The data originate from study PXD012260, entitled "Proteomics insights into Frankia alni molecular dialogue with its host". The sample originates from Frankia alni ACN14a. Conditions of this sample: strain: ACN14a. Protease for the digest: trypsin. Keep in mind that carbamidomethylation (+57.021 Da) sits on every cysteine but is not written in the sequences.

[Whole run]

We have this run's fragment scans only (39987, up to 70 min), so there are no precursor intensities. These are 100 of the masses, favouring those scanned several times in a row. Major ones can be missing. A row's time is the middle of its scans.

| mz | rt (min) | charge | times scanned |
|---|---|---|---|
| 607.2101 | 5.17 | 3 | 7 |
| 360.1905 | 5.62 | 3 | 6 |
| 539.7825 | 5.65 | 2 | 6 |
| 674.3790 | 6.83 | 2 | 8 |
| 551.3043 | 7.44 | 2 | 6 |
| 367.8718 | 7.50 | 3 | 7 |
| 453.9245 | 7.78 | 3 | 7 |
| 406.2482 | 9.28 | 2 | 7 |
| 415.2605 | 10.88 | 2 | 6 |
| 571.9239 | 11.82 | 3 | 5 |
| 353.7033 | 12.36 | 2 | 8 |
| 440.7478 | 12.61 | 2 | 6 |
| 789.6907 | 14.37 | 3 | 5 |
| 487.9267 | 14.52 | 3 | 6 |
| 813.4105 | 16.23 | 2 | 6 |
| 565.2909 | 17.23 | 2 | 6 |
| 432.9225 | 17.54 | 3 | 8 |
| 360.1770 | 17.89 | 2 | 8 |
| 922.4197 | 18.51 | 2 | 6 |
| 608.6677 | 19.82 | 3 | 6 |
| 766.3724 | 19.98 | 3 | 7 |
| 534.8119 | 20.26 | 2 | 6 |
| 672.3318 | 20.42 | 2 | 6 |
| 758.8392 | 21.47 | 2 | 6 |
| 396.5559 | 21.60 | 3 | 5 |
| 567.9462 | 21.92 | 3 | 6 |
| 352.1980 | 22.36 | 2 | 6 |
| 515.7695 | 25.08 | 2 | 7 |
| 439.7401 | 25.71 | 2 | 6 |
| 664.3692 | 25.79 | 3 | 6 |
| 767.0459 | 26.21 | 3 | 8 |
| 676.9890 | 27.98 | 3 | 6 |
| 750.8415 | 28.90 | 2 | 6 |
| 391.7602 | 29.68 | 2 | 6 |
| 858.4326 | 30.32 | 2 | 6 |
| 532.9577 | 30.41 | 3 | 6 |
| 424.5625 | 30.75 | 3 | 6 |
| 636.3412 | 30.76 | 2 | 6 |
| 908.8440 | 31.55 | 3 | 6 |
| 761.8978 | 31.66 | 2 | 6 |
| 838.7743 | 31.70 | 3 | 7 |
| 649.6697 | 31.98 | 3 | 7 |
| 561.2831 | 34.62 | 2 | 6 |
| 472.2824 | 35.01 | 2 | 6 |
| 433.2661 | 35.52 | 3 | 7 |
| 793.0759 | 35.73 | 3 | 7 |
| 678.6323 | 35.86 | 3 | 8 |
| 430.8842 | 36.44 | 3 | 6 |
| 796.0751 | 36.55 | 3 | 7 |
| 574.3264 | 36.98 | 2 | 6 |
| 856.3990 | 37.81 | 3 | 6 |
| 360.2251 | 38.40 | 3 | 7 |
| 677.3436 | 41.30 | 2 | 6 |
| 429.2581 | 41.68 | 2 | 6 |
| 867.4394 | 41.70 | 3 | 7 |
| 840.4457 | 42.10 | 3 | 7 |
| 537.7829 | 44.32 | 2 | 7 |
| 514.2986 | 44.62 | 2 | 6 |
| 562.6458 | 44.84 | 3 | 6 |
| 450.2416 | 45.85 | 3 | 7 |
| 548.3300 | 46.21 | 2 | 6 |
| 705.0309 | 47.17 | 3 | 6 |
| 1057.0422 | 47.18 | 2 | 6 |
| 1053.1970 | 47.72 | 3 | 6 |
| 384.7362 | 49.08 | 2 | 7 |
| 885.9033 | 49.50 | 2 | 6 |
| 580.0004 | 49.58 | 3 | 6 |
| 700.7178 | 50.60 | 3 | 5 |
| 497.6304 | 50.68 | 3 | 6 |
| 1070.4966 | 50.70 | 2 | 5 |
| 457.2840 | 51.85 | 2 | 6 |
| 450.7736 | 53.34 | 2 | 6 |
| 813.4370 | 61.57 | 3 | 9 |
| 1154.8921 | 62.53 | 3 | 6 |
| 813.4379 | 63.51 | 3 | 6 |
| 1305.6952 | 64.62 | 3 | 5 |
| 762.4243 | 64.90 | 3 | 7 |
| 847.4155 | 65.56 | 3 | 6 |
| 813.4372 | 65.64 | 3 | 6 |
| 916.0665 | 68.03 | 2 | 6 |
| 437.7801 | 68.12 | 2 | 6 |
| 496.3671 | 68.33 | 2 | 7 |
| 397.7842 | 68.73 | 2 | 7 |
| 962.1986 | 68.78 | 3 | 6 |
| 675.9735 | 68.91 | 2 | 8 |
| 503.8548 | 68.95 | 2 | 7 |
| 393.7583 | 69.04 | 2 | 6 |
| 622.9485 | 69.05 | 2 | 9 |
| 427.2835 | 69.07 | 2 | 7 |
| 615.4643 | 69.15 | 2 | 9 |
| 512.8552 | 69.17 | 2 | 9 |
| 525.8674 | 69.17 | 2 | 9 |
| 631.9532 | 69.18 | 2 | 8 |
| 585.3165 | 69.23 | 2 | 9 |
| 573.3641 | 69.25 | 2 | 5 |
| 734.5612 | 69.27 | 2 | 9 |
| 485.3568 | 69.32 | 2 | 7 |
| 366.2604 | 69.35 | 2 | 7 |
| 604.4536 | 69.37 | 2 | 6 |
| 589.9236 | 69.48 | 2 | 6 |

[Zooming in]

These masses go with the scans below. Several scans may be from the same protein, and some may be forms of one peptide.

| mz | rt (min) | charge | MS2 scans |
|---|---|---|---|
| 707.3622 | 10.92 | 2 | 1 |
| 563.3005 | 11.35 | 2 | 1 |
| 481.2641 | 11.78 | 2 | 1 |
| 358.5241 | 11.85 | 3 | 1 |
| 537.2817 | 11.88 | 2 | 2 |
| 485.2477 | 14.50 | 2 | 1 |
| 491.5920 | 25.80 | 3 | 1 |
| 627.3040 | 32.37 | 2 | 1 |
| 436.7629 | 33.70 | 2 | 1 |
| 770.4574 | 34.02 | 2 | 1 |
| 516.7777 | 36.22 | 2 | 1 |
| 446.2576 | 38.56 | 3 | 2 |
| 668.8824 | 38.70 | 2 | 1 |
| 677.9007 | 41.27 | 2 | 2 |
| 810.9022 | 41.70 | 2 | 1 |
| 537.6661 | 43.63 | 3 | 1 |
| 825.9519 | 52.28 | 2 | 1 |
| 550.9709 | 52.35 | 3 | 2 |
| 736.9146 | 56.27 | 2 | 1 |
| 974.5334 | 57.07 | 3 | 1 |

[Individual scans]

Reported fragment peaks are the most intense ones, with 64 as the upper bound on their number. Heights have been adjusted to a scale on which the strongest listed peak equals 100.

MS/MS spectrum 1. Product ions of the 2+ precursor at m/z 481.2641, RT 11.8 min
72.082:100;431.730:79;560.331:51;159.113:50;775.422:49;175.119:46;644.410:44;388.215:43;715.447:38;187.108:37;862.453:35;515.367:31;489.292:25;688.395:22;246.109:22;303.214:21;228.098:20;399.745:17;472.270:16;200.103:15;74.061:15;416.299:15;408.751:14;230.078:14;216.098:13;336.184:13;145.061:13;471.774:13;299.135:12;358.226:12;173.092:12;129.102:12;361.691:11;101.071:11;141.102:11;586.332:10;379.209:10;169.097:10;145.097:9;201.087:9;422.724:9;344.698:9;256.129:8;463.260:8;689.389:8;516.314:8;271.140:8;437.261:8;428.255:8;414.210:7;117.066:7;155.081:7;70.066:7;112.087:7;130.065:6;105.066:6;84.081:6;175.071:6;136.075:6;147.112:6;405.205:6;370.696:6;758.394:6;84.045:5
Identified fragments: {"175.119": "y1", "303.214": "y2", "489.292": "y3", "560.331": "y4", "688.395": "y5", "344.698": "y5(2+)", "775.422": "y6", "388.215": "y6(2+)", "862.453": "y7", "431.730": "y7(2+)", "187.108": "b2", "472.270": "y3-NH3", "336.184": "y5-NH3(2+)", "758.394": "y6-NH3", "379.209": "y6-H2O(2+)", "422.724": "y7-H2O(2+)", "169.097": "b2-H2O", "256.129": "b3-H2O", "159.113": "a2", "175.071": "internal-SS", "200.103": "internal-QA", "216.098": "internal-SQ", "72.082": "imm V", "84.045": "imm Q-NH3", "84.081": "imm K-NH3", "101.071": "imm Q", "112.087": "imm R-NH3"}
Matches:
1. VSSQAWKR | 0.99
Source protein: Type I-E CRISPR-associated protein Cas7/Cse4/CasC (FRAAL0455, Q0RTG8)
Further peaks fit a co-eluting peptide: SGTAEVLRK (2+), giving b2 145.061, y1 147.112, b3 246.109, y3 416.299, y4 515.367, y5 644.410, y6 715.447

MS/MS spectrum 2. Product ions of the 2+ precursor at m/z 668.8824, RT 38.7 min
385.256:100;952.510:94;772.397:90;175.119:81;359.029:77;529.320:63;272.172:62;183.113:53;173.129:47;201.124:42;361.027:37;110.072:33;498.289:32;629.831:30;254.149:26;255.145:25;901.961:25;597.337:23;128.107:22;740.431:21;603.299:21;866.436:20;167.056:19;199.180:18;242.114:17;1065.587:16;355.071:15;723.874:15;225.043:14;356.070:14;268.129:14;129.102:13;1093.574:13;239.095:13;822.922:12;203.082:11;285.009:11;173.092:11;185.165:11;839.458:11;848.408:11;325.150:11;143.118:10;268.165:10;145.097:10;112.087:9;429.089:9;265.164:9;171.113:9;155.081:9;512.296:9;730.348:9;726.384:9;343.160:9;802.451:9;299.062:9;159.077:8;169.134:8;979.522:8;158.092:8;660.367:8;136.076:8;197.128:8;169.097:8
Identified fragments: {"175.119": "y1", "272.172": "y2", "385.256": "y3", "597.337": "y5", "726.384": "y6", "839.458": "y7", "498.289": "y8(2+)", "740.431": "b6", "952.510": "b8", "1065.587": "b9", "158.092": "y1-NH3", "255.145": "y2-NH3", "1093.574": "y9-NH3", "199.180": "a2", "660.367": "precursor-NH3(2+)", "112.087": "imm R-NH3"}
Matches:
1. LIDRIEPDLPR | 0.99
Source protein: Type I-E CRISPR-associated protein Cas7/Cse4/CasC (FRAAL0455, Q0RTG8)

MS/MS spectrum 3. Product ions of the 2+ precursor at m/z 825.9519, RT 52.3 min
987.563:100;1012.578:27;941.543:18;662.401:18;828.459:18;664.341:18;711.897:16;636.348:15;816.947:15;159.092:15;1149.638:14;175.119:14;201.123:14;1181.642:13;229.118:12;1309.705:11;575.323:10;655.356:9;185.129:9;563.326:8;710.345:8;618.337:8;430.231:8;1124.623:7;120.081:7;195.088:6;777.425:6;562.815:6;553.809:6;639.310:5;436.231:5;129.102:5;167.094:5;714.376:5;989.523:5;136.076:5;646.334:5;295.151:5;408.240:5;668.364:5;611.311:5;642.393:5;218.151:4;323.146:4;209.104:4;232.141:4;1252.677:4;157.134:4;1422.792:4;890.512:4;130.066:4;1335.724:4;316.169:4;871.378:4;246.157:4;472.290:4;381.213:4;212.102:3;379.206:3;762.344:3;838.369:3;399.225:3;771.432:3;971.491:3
Identified fragments: {"175.119": "y1", "232.141": "y2", "379.206": "y3", "563.326": "y5", "662.401": "y6", "777.425": "y7", "890.512": "y8", "987.563": "y9", "1124.623": "y10", "562.815": "y10(2+)", "1181.642": "y11", "1252.677": "y12", "1309.705": "y13", "655.356": "y13(2+)", "1422.792": "y14", "711.897": "y14(2+)", "229.118": "b2", "399.225": "b4", "664.341": "b7", "553.809": "y10-H2O(2+)", "618.337": "y12-NH3(2+)", "381.213": "b4-H2O", "646.334": "b7-H2O", "971.491": "b10-H2O", "201.123": "a2", "636.348": "a7", "816.947": "precursor-H2O(2+)", "157.134": "internal-AL-CO", "167.094": "internal-GH-CO", "185.129": "internal-AL", "195.088": "internal-GH", "323.146": "internal-GAGH", "120.081": "imm F"}
Matches:
1. EVLGAGHPIDVALFGR | 0.99
Source protein: Type I-E CRISPR-associated protein Cas7/Cse4/CasC (FRAAL0455, Q0RTG8)

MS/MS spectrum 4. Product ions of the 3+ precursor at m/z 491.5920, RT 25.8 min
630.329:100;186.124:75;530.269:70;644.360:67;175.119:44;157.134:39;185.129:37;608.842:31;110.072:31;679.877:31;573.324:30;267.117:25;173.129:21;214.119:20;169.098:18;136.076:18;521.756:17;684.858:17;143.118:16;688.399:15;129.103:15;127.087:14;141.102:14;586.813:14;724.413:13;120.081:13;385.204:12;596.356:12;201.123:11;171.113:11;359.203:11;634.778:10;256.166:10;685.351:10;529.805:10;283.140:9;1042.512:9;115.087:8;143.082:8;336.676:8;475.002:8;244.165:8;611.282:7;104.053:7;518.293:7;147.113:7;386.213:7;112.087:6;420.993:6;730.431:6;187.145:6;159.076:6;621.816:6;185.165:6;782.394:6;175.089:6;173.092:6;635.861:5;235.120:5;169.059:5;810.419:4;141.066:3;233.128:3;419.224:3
Identified fragments: {"175.119": "y1", "386.213": "y3", "530.269": "y8(2+)", "586.813": "y9(2+)", "630.329": "y10(2+)", "214.119": "b2", "782.394": "y6-NH3", "1042.512": "y8-NH3", "521.756": "y8-NH3(2+)", "621.816": "y10-NH3(2+)", "283.140": "b3-H2O", "186.124": "a2", "112.087": "imm R-NH3", "136.076": "imm Y"}
Matches:
1. NVSIPYQERPNR | 0.90
Source protein: cholesterol 7-desaturase (FRAAL3502, Q0RK15)

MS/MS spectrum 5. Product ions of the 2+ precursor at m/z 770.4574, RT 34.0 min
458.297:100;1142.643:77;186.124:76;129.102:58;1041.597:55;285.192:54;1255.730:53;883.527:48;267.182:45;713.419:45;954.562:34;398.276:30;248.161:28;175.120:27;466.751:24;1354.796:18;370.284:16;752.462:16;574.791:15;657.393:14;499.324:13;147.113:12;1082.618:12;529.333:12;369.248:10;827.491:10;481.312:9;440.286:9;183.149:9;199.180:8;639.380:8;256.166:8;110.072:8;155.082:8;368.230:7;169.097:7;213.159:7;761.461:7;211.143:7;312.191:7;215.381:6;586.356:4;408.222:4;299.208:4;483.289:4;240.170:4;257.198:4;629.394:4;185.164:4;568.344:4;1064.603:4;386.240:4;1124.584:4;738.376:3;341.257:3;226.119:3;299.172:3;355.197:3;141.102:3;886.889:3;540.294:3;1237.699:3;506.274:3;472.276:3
Identified fragments: {"147.113": "y1", "248.161": "y2", "458.297": "y4", "529.333": "y5", "713.419": "y7", "883.527": "y9", "954.562": "y10", "1041.597": "y11", "1142.643": "y12", "1255.730": "y13", "1354.796": "y14", "186.124": "b2", "285.192": "b3", "398.276": "b4", "499.324": "b5", "586.356": "b6", "657.393": "b7", "827.491": "b9", "1082.618": "b12", "129.102": "y1-H2O", "440.286": "y4-H2O", "169.097": "b2-NH3", "267.182": "b3-H2O", "481.312": "b5-H2O", "568.344": "b6-H2O", "639.380": "b7-H2O", "752.462": "b8-H2O", "1064.603": "b12-H2O", "257.198": "a3", "370.284": "a4", "629.394": "a7", "155.082": "internal-GP", "183.149": "internal-PL-CO", "185.164": "internal-VL-CO", "211.143": "internal-PL", "213.159": "internal-VL", "312.191": "internal-PLT", "341.257": "internal-KVL", "355.197": "internal-LGPS"}
Matches:
1. GKVLTSALGPSAPLTK | 0.99
Source protein: Type I-E CRISPR-associated protein Cas7/Cse4/CasC (FRAAL0455, Q0RTG8)

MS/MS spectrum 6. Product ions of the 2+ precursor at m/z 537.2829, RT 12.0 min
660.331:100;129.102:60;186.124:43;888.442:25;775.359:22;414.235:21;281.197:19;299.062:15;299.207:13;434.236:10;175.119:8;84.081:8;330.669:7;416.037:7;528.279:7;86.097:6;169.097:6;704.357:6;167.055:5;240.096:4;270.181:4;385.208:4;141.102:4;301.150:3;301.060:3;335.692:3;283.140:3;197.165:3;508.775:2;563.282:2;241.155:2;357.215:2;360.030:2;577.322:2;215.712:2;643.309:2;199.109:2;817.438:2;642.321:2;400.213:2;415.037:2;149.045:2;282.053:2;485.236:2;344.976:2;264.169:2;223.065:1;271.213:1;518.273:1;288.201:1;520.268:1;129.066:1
Identified fragments: {"175.119": "y1", "434.236": "y4", "563.282": "y5", "660.331": "y6", "330.669": "y6(2+)", "775.359": "y7", "888.442": "y8", "508.775": "y9(2+)", "186.124": "b2", "299.207": "b3", "414.235": "b4", "642.321": "y6-H2O", "643.309": "y6-NH3", "169.097": "b2-NH3", "281.197": "b3-H2O", "271.213": "a3", "528.279": "precursor-H2O(2+)", "357.215": "internal-KLD", "84.081": "imm K-NH3", "86.097": "imm L/I"}
Matches:
1. GKLDPEASTR | 0.99
Source protein: Type I-E CRISPR-associated protein Cas7/Cse4/CasC (FRAAL0455, Q0RTG8)

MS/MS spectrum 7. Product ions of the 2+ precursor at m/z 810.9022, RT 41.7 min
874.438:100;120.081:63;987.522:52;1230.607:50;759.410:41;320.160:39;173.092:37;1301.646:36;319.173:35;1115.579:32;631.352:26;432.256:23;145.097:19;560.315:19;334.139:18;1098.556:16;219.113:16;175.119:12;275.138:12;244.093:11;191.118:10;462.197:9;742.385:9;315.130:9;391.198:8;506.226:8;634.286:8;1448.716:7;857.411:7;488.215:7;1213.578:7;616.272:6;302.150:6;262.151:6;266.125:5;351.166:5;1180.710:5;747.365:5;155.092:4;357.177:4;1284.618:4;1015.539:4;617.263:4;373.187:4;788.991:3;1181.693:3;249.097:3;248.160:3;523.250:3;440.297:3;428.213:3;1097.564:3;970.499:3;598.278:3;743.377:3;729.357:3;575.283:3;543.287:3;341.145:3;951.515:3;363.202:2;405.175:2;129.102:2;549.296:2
Identified fragments: {"175.119": "y1", "262.151": "y2", "319.173": "y3", "432.256": "y4", "560.315": "y5", "631.352": "y6", "759.410": "y7", "874.438": "y8", "987.522": "y9", "1115.579": "y10", "1230.607": "y11", "1301.646": "y12", "1448.716": "y13", "173.092": "b2", "320.160": "b3", "391.198": "b4", "506.226": "b5", "634.286": "b6", "747.365": "b7", "543.287": "y5-NH3", "742.385": "y7-NH3", "857.411": "y8-NH3", "970.499": "y9-NH3", "1097.564": "y10-H2O", "1098.556": "y10-NH3", "1213.578": "y11-NH3", "302.150": "b3-H2O", "373.187": "b4-H2O", "488.215": "b5-H2O", "616.272": "b6-H2O", "729.357": "b7-H2O", "1284.618": "b12-H2O", "145.097": "a2", "363.202": "a4", "191.118": "internal-AF-CO", "219.113": "internal-AF", "244.093": "internal-DQ", "315.130": "internal-ADQ", "334.139": "internal-FAD", "357.177": "internal-DQI", "405.175": "internal-AFAD", "428.213": "internal-ADQI", "462.197": "internal-FADQ", "120.081": "imm F"}
Matches:
1. TAFADQIDQAQLGSR | 0.99
Source protein: Type I-E CRISPR-associated protein Cas7/Cse4/CasC (FRAAL0455, Q0RTG8)

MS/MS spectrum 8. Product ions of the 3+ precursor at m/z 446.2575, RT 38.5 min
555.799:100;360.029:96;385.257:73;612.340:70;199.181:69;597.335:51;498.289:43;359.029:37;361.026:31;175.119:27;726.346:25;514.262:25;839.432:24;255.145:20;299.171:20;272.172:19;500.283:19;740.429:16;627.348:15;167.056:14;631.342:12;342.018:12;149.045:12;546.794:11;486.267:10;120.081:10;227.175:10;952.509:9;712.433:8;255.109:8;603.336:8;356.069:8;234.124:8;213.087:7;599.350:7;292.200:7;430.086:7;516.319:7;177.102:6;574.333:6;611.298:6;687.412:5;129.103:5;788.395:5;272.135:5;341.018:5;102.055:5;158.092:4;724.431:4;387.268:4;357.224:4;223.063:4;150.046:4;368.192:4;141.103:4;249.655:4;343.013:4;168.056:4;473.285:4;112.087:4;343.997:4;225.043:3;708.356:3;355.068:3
Same neutral mass as scan 2, in a different charge state and at about the same time. Recurring here: scan 2's b6, b8, y1, y2, y3, y5 and y8(2+).
Identified fragments: {"175.119": "y1", "272.172": "y2", "385.257": "y3", "500.283": "y4", "597.335": "y5", "299.171": "y5(2+)", "498.289": "y8(2+)", "555.799": "y9(2+)", "612.340": "y10(2+)", "227.175": "b2", "249.655": "b4(2+)", "740.429": "b6", "952.509": "b8", "158.092": "y1-NH3", "255.145": "y2-NH3", "546.794": "y9-H2O(2+)", "603.336": "y10-H2O(2+)", "199.181": "a2", "712.433": "a6", "213.087": "internal-PD", "272.135": "internal-DR", "514.262": "internal-DRIE", "102.055": "imm E", "112.087": "imm R-NH3"}
Matches:
1. LIDRIEPDLPR | 0.99
Source protein: Type I-E CRISPR-associated protein Cas7/Cse4/CasC (FRAAL0455, Q0RTG8)

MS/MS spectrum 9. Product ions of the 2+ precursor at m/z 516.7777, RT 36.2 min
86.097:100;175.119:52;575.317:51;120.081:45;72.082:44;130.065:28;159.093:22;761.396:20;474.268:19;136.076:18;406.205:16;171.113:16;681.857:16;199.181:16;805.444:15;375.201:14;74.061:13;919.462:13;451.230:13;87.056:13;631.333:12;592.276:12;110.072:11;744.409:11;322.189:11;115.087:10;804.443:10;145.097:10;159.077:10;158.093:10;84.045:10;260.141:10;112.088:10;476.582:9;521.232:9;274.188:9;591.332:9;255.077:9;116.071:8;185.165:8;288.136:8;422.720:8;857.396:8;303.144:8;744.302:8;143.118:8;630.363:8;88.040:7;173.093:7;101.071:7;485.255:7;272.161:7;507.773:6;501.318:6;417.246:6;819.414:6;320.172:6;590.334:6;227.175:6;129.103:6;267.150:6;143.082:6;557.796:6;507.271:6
Identified fragments: {"175.119": "y1", "375.201": "y3", "474.268": "y4", "575.317": "y5", "761.396": "y6", "919.462": "y8", "171.113": "b2", "272.161": "b3", "158.093": "y1-NH3", "422.720": "y7-H2O(2+)", "451.230": "y8-H2O(2+)", "143.118": "a2", "507.773": "precursor-H2O(2+)", "159.077": "internal-GT", "260.141": "internal-TW-CO", "288.136": "internal-TW", "72.082": "imm V", "74.061": "imm T", "84.045": "imm E-H2O", "86.097": "imm L/I", "112.088": "imm R-NH3", "159.093": "imm W"}
Matches:
1. LGTWTVAER | 0.99
Source protein: cholesterol 7-desaturase (FRAAL3502, Q0RK15)

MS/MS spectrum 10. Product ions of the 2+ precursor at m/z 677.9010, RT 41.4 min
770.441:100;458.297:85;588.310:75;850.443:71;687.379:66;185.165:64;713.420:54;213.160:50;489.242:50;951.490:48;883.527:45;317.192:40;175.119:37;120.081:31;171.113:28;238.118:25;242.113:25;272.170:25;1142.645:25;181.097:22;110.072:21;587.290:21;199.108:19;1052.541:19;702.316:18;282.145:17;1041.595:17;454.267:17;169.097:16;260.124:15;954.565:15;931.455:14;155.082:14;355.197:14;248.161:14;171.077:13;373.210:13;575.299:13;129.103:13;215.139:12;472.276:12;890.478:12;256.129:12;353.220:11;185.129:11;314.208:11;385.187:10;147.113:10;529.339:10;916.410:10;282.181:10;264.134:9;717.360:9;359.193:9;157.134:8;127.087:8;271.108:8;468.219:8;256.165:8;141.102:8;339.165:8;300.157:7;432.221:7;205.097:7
Relative to scan 5, this peptide measures about 185.11 Da lighter. Shared peaks include that scan's y2, y4, y5, y7, y9, y10, y11 and y12. Moved by the same mass: scan 5's b4 to 213.160 (b2 here), b5 to 314.208 (b3 here), b7 to 472.276 (b5 here).
Identified fragments: {"147.113": "y1", "248.161": "y2", "458.297": "y4", "529.339": "y5", "713.420": "y7", "770.441": "y8", "883.527": "y9", "954.565": "y10", "1041.595": "y11", "1142.645": "y12", "213.160": "b2", "314.208": "b3", "472.276": "b5", "129.103": "y1-H2O", "454.267": "b5-H2O", "185.165": "a2", "238.118": "internal-PSA-H2O", "242.113": "internal-GPS", "256.129": "internal-PSA", "260.124": "internal-TSA", "282.181": "internal-APL", "355.197": "internal-LGPS", "373.210": "internal-LTSA"}
Matches:
1. VLTSALGPSAPLTK | 0.99
Source protein: Type I-E CRISPR-associated protein Cas7/Cse4/CasC (FRAAL0455, Q0RTG8)
Further peaks fit a co-eluting peptide: FGPTTYVVGDAAR (2+), giving y1 175.119, b2 205.097, y3 317.192, y4 432.221, y5 489.242, y6 588.310, y7 687.379, y8 850.443, y9 951.490, y10 1052.541

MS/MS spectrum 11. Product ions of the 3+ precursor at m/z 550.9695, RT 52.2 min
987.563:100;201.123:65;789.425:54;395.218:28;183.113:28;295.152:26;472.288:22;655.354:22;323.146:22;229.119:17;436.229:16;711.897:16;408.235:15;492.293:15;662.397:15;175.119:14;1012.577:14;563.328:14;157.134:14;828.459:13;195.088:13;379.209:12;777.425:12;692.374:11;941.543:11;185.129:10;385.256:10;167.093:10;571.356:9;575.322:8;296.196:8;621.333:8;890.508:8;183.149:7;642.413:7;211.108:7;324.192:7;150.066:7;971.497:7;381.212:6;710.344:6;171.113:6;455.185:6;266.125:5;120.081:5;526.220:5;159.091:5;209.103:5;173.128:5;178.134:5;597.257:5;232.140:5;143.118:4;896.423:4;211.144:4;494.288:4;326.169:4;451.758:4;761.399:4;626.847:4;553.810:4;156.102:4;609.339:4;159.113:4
The same neutral mass as scan 3, at another charge and at about the same time. Shared peaks include scan 3's y3, y5, y6, y7, y8, y9, y13(2+) and y14(2+).
Identified fragments: {"175.119": "y1", "232.140": "y2", "379.209": "y3", "492.293": "y4", "563.328": "y5", "662.397": "y6", "777.425": "y7", "890.508": "y8", "987.563": "y9", "494.288": "y9(2+)", "626.847": "y12(2+)", "655.354": "y13(2+)", "711.897": "y14(2+)", "229.119": "b2", "761.399": "b8", "553.810": "y10-H2O(2+)", "211.108": "b2-H2O", "324.192": "b3-H2O", "381.212": "b4-H2O", "971.497": "b10-H2O", "201.123": "a2", "143.118": "internal-LG-CO", "157.134": "internal-AL-CO", "167.093": "internal-GH-CO", "171.113": "internal-LG", "183.149": "internal-PI-CO", "185.129": "internal-AL", "195.088": "internal-GH", "211.144": "internal-PI", "266.125": "internal-AGH", "323.146": "internal-GAGH", "326.169": "internal-PID", "120.081": "imm F"}
Matches:
1. EVLGAGHPIDVALFGR | 0.99
Source protein: Type I-E CRISPR-associated protein Cas7/Cse4/CasC (FRAAL0455, Q0RTG8)

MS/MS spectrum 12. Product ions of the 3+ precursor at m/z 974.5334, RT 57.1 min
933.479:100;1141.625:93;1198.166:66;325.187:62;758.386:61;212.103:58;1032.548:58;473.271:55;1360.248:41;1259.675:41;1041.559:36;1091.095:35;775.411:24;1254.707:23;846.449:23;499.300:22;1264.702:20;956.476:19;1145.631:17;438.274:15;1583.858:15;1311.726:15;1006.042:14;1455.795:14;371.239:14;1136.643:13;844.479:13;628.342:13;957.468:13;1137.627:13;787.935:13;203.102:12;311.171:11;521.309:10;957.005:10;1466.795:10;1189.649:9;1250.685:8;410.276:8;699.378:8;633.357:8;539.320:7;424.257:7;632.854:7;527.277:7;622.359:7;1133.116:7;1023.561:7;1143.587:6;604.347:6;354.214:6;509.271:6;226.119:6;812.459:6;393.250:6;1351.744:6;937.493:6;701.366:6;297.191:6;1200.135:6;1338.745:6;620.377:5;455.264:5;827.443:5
Identified fragments: {"371.239": "y3", "499.300": "y4", "628.342": "y5", "775.411": "y6", "846.449": "y7", "933.479": "y8", "1032.548": "y9", "1145.631": "y10", "1259.675": "y11", "1455.795": "y13", "1583.858": "y14", "1006.042": "y18(2+)", "1041.559": "y19(2+)", "1091.095": "y20(2+)", "1141.625": "y21(2+)", "1198.166": "y22(2+)", "1254.707": "y23(2+)", "1311.726": "y24(2+)", "1360.248": "y25(2+)", "203.102": "b2", "1338.745": "b13", "1466.795": "b14", "354.214": "y3-NH3", "758.386": "y6-NH3", "1189.649": "y22-NH3(2+)", "1351.744": "y25-NH3(2+)", "509.271": "b5-H2O", "622.359": "b6-H2O", "212.103": "internal-PN", "226.119": "internal-QP", "311.171": "internal-PVN", "325.187": "internal-PNL", "424.257": "internal-PVNL", "438.274": "internal-PNLL", "539.320": "internal-PNLLT"}
Matches:
1. TTPNLLTVAVRGDQPVNLVSAFEQPVR | 0.99
Source protein: Type I-E CRISPR-associated protein Cas7/Cse4/CasC (FRAAL0455, Q0RTG8)

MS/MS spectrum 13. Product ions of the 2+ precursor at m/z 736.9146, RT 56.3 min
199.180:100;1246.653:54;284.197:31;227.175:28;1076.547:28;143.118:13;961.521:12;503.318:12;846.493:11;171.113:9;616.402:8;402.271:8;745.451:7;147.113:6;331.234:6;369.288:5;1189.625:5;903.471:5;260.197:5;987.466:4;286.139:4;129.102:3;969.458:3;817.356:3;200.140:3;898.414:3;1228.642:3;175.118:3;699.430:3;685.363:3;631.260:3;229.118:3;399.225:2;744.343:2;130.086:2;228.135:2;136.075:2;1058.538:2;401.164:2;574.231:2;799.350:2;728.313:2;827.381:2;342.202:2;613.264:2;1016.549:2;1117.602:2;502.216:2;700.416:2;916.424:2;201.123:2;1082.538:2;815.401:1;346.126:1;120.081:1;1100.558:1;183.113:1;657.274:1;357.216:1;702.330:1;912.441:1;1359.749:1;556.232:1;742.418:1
Identified fragments: {"147.113": "y1", "260.197": "y2", "331.234": "y3", "402.271": "y4", "503.318": "y5", "616.402": "y6", "745.451": "y7", "846.493": "y8", "961.521": "y9", "1076.547": "y10", "1189.625": "y11", "1246.653": "y12", "1359.749": "y13", "227.175": "b2", "284.197": "b3", "129.102": "y1-H2O", "130.086": "y1-NH3", "1058.538": "y10-H2O", "1228.642": "y12-H2O", "199.180": "a2", "143.118": "internal-IG-CO", "171.113": "internal-IG", "201.123": "internal-LD-CO", "229.118": "internal-LD", "286.139": "internal-GLD", "346.126": "internal-DTE", "357.216": "internal-LTAA", "399.225": "internal-IGLD", "401.164": "internal-GLDD"}
Matches:
1. LIGLDDTELTAALK | 0.99
Source protein: Type I-E CRISPR-associated protein Cas7/Cse4/CasC (FRAAL0455, Q0RTG8)

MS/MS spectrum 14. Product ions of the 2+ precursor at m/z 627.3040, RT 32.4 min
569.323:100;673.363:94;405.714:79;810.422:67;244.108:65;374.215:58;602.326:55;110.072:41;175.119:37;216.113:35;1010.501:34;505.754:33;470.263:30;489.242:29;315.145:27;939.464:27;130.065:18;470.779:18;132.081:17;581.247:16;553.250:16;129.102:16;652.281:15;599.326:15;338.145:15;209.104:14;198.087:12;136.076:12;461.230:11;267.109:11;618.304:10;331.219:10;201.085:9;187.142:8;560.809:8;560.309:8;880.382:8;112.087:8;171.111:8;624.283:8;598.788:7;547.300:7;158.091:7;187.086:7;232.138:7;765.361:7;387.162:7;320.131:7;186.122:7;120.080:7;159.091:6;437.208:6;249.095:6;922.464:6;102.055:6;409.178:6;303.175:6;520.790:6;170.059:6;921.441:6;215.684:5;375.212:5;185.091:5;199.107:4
Identified fragments: {"175.119": "y1", "232.138": "y2", "303.175": "y3", "374.215": "y4", "489.242": "y5", "602.326": "y6", "673.363": "y7", "810.422": "y8", "405.714": "y8(2+)", "939.464": "y9", "1010.501": "y10", "505.754": "y10(2+)", "598.788": "y11(2+)", "244.108": "b2", "315.145": "b3", "581.247": "b5", "652.281": "b6", "765.361": "b7", "158.091": "y1-NH3", "461.230": "y9-H2O(2+)", "216.113": "a2", "553.250": "a5", "618.304": "precursor-H2O(2+)", "201.085": "internal-AE", "209.104": "internal-HA", "267.109": "internal-EH", "338.145": "internal-AEH", "102.055": "imm E", "110.072": "imm H", "112.087": "imm R-NH3", "159.091": "imm W"}
Matches:
1. GWAEHALDAAGR | 0.99
Source protein: cholesterol 7-desaturase (FRAAL3502, Q0RK15)

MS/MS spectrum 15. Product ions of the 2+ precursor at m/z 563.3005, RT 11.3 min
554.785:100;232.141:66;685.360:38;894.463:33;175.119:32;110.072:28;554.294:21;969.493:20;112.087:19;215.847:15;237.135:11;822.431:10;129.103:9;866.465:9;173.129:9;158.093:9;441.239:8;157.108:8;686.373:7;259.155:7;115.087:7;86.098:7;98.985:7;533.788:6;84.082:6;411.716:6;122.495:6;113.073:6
Identified fragments: {"175.119": "y1", "232.141": "y2", "685.360": "y7", "822.431": "y8", "411.716": "y8(2+)", "969.493": "y9", "441.239": "b3", "894.463": "b8", "157.108": "y1-H2O", "158.093": "y1-NH3", "866.465": "a8", "554.294": "precursor-H2O(2+)", "554.785": "precursor-NH3(2+)", "110.072": "imm H", "112.087": "imm R-NH3"}
Matches:
1. RFHPAGVEGR | 0.99
Source protein: cholesterol 7-desaturase (FRAAL3502, Q0RK15)

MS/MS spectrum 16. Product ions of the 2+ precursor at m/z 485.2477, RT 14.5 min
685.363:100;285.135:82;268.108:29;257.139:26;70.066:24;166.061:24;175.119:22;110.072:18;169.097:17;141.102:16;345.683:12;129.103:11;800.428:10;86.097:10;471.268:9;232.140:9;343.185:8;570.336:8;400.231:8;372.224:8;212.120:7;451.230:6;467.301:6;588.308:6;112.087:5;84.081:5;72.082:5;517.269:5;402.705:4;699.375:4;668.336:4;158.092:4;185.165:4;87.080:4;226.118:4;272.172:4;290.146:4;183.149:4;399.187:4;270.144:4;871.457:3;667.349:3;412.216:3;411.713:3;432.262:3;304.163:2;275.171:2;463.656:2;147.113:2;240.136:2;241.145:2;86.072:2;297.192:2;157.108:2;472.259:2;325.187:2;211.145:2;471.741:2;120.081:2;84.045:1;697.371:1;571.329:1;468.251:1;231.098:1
Compared with scan 15, the neutral mass is about 156.11 Da lighter. The peaks in common include scan 15's y1, y2, y7 and y8(2+). Moved by the same mass: that scan's b3 to 285.135 (b2 here).
Identified fragments: {"175.119": "y1", "232.140": "y2", "517.269": "y5", "588.308": "y6", "685.363": "y7", "343.185": "y7(2+)", "411.713": "y8(2+)", "285.135": "b2", "157.108": "y1-H2O", "158.092": "y1-NH3", "667.349": "y7-H2O", "668.336": "y7-NH3", "402.705": "y8-H2O(2+)", "257.139": "a2", "141.102": "internal-PA-CO", "169.097": "internal-PA", "226.118": "internal-PAG", "325.187": "internal-PAGV", "70.066": "imm P", "72.082": "imm V", "84.045": "imm E-H2O", "110.072": "imm H", "112.087": "imm R-NH3", "120.081": "imm F", "412.216": "y8(2+) M+1"}
Matches:
1. FHPAGVEGR | 0.99
Source protein: cholesterol 7-desaturase (FRAAL3502, Q0RK15)

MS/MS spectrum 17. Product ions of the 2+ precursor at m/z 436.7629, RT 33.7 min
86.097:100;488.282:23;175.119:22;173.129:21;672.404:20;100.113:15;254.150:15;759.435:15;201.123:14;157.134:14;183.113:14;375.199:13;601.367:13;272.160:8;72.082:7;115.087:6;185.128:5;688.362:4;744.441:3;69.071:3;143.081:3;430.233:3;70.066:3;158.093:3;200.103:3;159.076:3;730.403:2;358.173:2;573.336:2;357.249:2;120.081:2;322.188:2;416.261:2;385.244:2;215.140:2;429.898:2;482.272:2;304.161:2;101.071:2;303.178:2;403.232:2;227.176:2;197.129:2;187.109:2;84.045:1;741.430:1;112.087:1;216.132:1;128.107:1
Identified fragments: {"175.119": "y1", "304.161": "y2", "375.199": "y3", "488.282": "y4", "601.367": "y5", "672.404": "y6", "759.435": "y7", "201.123": "b2", "272.160": "b3", "385.244": "b4", "158.093": "y1-NH3", "358.173": "y3-NH3", "741.430": "y7-H2O", "183.113": "b2-H2O", "254.150": "b3-H2O", "173.129": "a2", "357.249": "a4", "157.134": "internal-AL-CO", "159.076": "internal-SA", "185.128": "internal-AL", "227.176": "internal-LL", "84.045": "imm E-H2O", "86.097": "imm L/I", "112.087": "imm R-NH3"}
Matches:
1. ISALLAER | 0.99
Source protein: Type I-E CRISPR-associated protein Cas7/Cse4/CasC (FRAAL0455, Q0RTG8)

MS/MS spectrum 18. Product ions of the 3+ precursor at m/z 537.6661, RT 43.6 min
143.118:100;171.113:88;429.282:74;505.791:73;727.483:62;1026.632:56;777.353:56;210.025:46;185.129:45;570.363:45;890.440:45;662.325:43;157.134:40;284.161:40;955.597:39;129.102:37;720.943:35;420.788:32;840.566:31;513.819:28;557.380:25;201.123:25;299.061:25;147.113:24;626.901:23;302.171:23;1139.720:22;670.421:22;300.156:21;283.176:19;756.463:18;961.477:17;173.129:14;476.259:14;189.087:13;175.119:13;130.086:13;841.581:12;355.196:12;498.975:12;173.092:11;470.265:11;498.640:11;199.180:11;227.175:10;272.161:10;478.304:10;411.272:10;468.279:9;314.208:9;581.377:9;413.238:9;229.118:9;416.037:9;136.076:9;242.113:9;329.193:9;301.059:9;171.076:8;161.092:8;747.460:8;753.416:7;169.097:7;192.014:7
Identified fragments: {"147.113": "y1", "429.282": "y4", "557.380": "y5", "727.483": "y7", "840.566": "y8", "420.788": "y8(2+)", "955.597": "y9", "478.304": "y9(2+)", "1026.632": "y10", "513.819": "y10(2+)", "1139.720": "y11", "570.363": "y11(2+)", "626.901": "y12(2+)", "670.421": "y13(2+)", "720.943": "y14(2+)", "756.463": "y15(2+)", "171.113": "b2", "272.161": "b3", "129.102": "y1-H2O", "130.086": "y1-NH3", "411.272": "y4-H2O", "747.460": "y15-H2O(2+)", "753.416": "b8-H2O", "143.118": "a2", "161.092": "internal-TS-CO", "171.076": "internal-TS-H2O", "173.092": "internal-AT", "173.129": "internal-SL-CO", "189.087": "internal-TS", "199.180": "internal-LL-CO", "201.123": "internal-SL", "227.175": "internal-LL", "229.118": "internal-DL", "283.176": "internal-KPG", "284.161": "internal-TSL-H2O", "300.156": "internal-LAD", "302.171": "internal-TSL", "314.208": "internal-SLL"}
Matches:
1. VATSLLADLGIKPGKK | 0.99
Source protein: Type I-E CRISPR-associated protein Cas7/Cse4/CasC (FRAAL0455, Q0RTG8)
Further peaks fit a co-eluting peptide: LALDGEFGPR (2+), giving y1 175.119, b2 185.129, y3 329.193, b4 413.238, b5 470.265, y4 476.259, y6 662.325, y7 777.353, y8 890.440, y9 961.477

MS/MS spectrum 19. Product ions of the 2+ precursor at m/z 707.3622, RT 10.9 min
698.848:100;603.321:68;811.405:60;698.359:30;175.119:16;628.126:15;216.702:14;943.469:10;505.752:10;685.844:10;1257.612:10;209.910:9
Identified fragments: {"175.119": "y1", "603.321": "y7", "943.469": "y10", "1257.612": "y14", "811.405": "b8", "505.752": "b11(2+)", "698.359": "precursor-H2O(2+)", "698.848": "precursor-NH3(2+)"}
Matches:
1. RTAAAPQDAAGAASR | 0.90
Source protein: cholesterol 7-desaturase (FRAAL3502, Q0RK15)

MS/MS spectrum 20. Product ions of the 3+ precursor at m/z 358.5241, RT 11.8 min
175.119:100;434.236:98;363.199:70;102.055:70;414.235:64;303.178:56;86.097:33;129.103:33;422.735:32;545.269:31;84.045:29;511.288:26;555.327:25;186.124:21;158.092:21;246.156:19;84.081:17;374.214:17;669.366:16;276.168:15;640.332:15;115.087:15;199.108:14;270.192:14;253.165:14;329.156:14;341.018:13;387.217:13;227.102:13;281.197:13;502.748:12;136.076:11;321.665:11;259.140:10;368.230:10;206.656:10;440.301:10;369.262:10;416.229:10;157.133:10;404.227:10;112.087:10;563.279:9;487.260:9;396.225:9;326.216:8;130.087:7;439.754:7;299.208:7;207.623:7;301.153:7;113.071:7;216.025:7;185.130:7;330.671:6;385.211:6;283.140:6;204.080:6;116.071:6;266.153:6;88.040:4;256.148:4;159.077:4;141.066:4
The same neutral mass as scan 6, at another charge and at about the same time. Recurring here: that scan's b2, b3, b4, y1, y4, y5 and y6(2+).
Identified fragments: {"175.119": "y1", "276.168": "y2", "363.199": "y3", "434.236": "y4", "563.279": "y5", "330.671": "y6(2+)", "186.124": "b2", "299.208": "b3", "414.235": "b4", "207.623": "b4(2+)", "511.288": "b5", "256.148": "b5(2+)", "640.332": "b6", "158.092": "y1-NH3", "259.140": "y2-NH3", "416.229": "y4-H2O", "545.269": "y5-H2O", "321.665": "y6-H2O(2+)", "281.197": "b3-H2O", "396.225": "b4-H2O", "199.108": "b4-NH3(2+)", "141.066": "internal-AS-H2O", "159.077": "internal-AS", "227.102": "internal-PE", "84.045": "imm E-H2O", "84.081": "imm K-NH3", "86.097": "imm L/I", "88.040": "imm D", "102.055": "imm E", "112.087": "imm R-NH3"}
Matches:
1. GKLDPEASTR | 0.99
Source protein: Type I-E CRISPR-associated protein Cas7/Cse4/CasC (FRAAL0455, Q0RTG8)
Further peaks fit a co-eluting peptide: LRVADNTGAR (3+), giving y2 246.156, b2 270.192, y3 303.178, b3 369.262, y4 404.227, b4 440.301, b5 555.327, b6 669.366

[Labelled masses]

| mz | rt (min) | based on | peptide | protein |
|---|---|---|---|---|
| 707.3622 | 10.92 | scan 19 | RTAAAPQDAAGAASR | cholesterol 7-desaturase (Q0RK15) |
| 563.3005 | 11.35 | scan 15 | RFHPAGVEGR | cholesterol 7-desaturase (Q0RK15) |
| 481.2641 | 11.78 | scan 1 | VSSQAWKR | Type I-E CRISPR-associated protein Cas7/Cse4/CasC (Q0RTG8) |
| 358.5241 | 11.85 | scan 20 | GKLDPEASTR | Type I-E CRISPR-associated protein Cas7/Cse4/CasC (Q0RTG8) |
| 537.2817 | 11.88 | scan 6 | GKLDPEASTR | Type I-E CRISPR-associated protein Cas7/Cse4/CasC (Q0RTG8) |
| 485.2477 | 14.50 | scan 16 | FHPAGVEGR | cholesterol 7-desaturase (Q0RK15) |
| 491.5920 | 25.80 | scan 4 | NVSIPYQERPNR | cholesterol 7-desaturase (Q0RK15) |
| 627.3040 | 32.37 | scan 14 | GWAEHALDAAGR | cholesterol 7-desaturase (Q0RK15) |
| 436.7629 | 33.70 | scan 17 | ISALLAER | Type I-E CRISPR-associated protein Cas7/Cse4/CasC (Q0RTG8) |
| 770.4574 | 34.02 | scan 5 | GKVLTSALGPSAPLTK | Type I-E CRISPR-associated protein Cas7/Cse4/CasC (Q0RTG8) |
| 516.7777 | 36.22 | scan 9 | LGTWTVAER | cholesterol 7-desaturase (Q0RK15) |
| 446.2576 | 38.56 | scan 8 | LIDRIEPDLPR | Type I-E CRISPR-associated protein Cas7/Cse4/CasC (Q0RTG8) |
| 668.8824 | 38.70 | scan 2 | LIDRIEPDLPR | Type I-E CRISPR-associated protein Cas7/Cse4/CasC (Q0RTG8) |
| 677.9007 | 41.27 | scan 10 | VLTSALGPSAPLTK | Type I-E CRISPR-associated protein Cas7/Cse4/CasC (Q0RTG8) |
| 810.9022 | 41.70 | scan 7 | TAFADQIDQAQLGSR | Type I-E CRISPR-associated protein Cas7/Cse4/CasC (Q0RTG8) |
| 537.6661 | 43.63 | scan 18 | VATSLLADLGIKPGKK | Type I-E CRISPR-associated protein Cas7/Cse4/CasC (Q0RTG8) |
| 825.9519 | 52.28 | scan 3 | EVLGAGHPIDVALFGR | Type I-E CRISPR-associated protein Cas7/Cse4/CasC (Q0RTG8) |
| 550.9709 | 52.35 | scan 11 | EVLGAGHPIDVALFGR | Type I-E CRISPR-associated protein Cas7/Cse4/CasC (Q0RTG8) |
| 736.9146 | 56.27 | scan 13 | LIGLDDTELTAALK | Type I-E CRISPR-associated protein Cas7/Cse4/CasC (Q0RTG8) |
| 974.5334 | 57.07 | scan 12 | TTPNLLTVAVRGDQPVNLVSAFEQPVR | Type I-E CRISPR-associated protein Cas7/Cse4/CasC (Q0RTG8) |

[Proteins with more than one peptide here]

- Scans 1, 2, 3, 5, 6, 7, 8, 10, 11, 12, 13, 17, 18 and 20: 11 peptides of Type I-E CRISPR-associated protein Cas7/Cse4/CasC (FRAAL0455, Q0RTG8). These scans cover residues 39-46, 50-64, 68-75, 80-105, 123-147, 153-168, 276-302 and 347-362 of its 380 residues.
- Scans 4, 9, 14, 15, 16 and 19: 6 peptides of cholesterol 7-desaturase (FRAAL3502, Q0RK15). These scans cover residues 87-98, 102-110, 143-152, 206-217 and 340-354 of its 354 residues.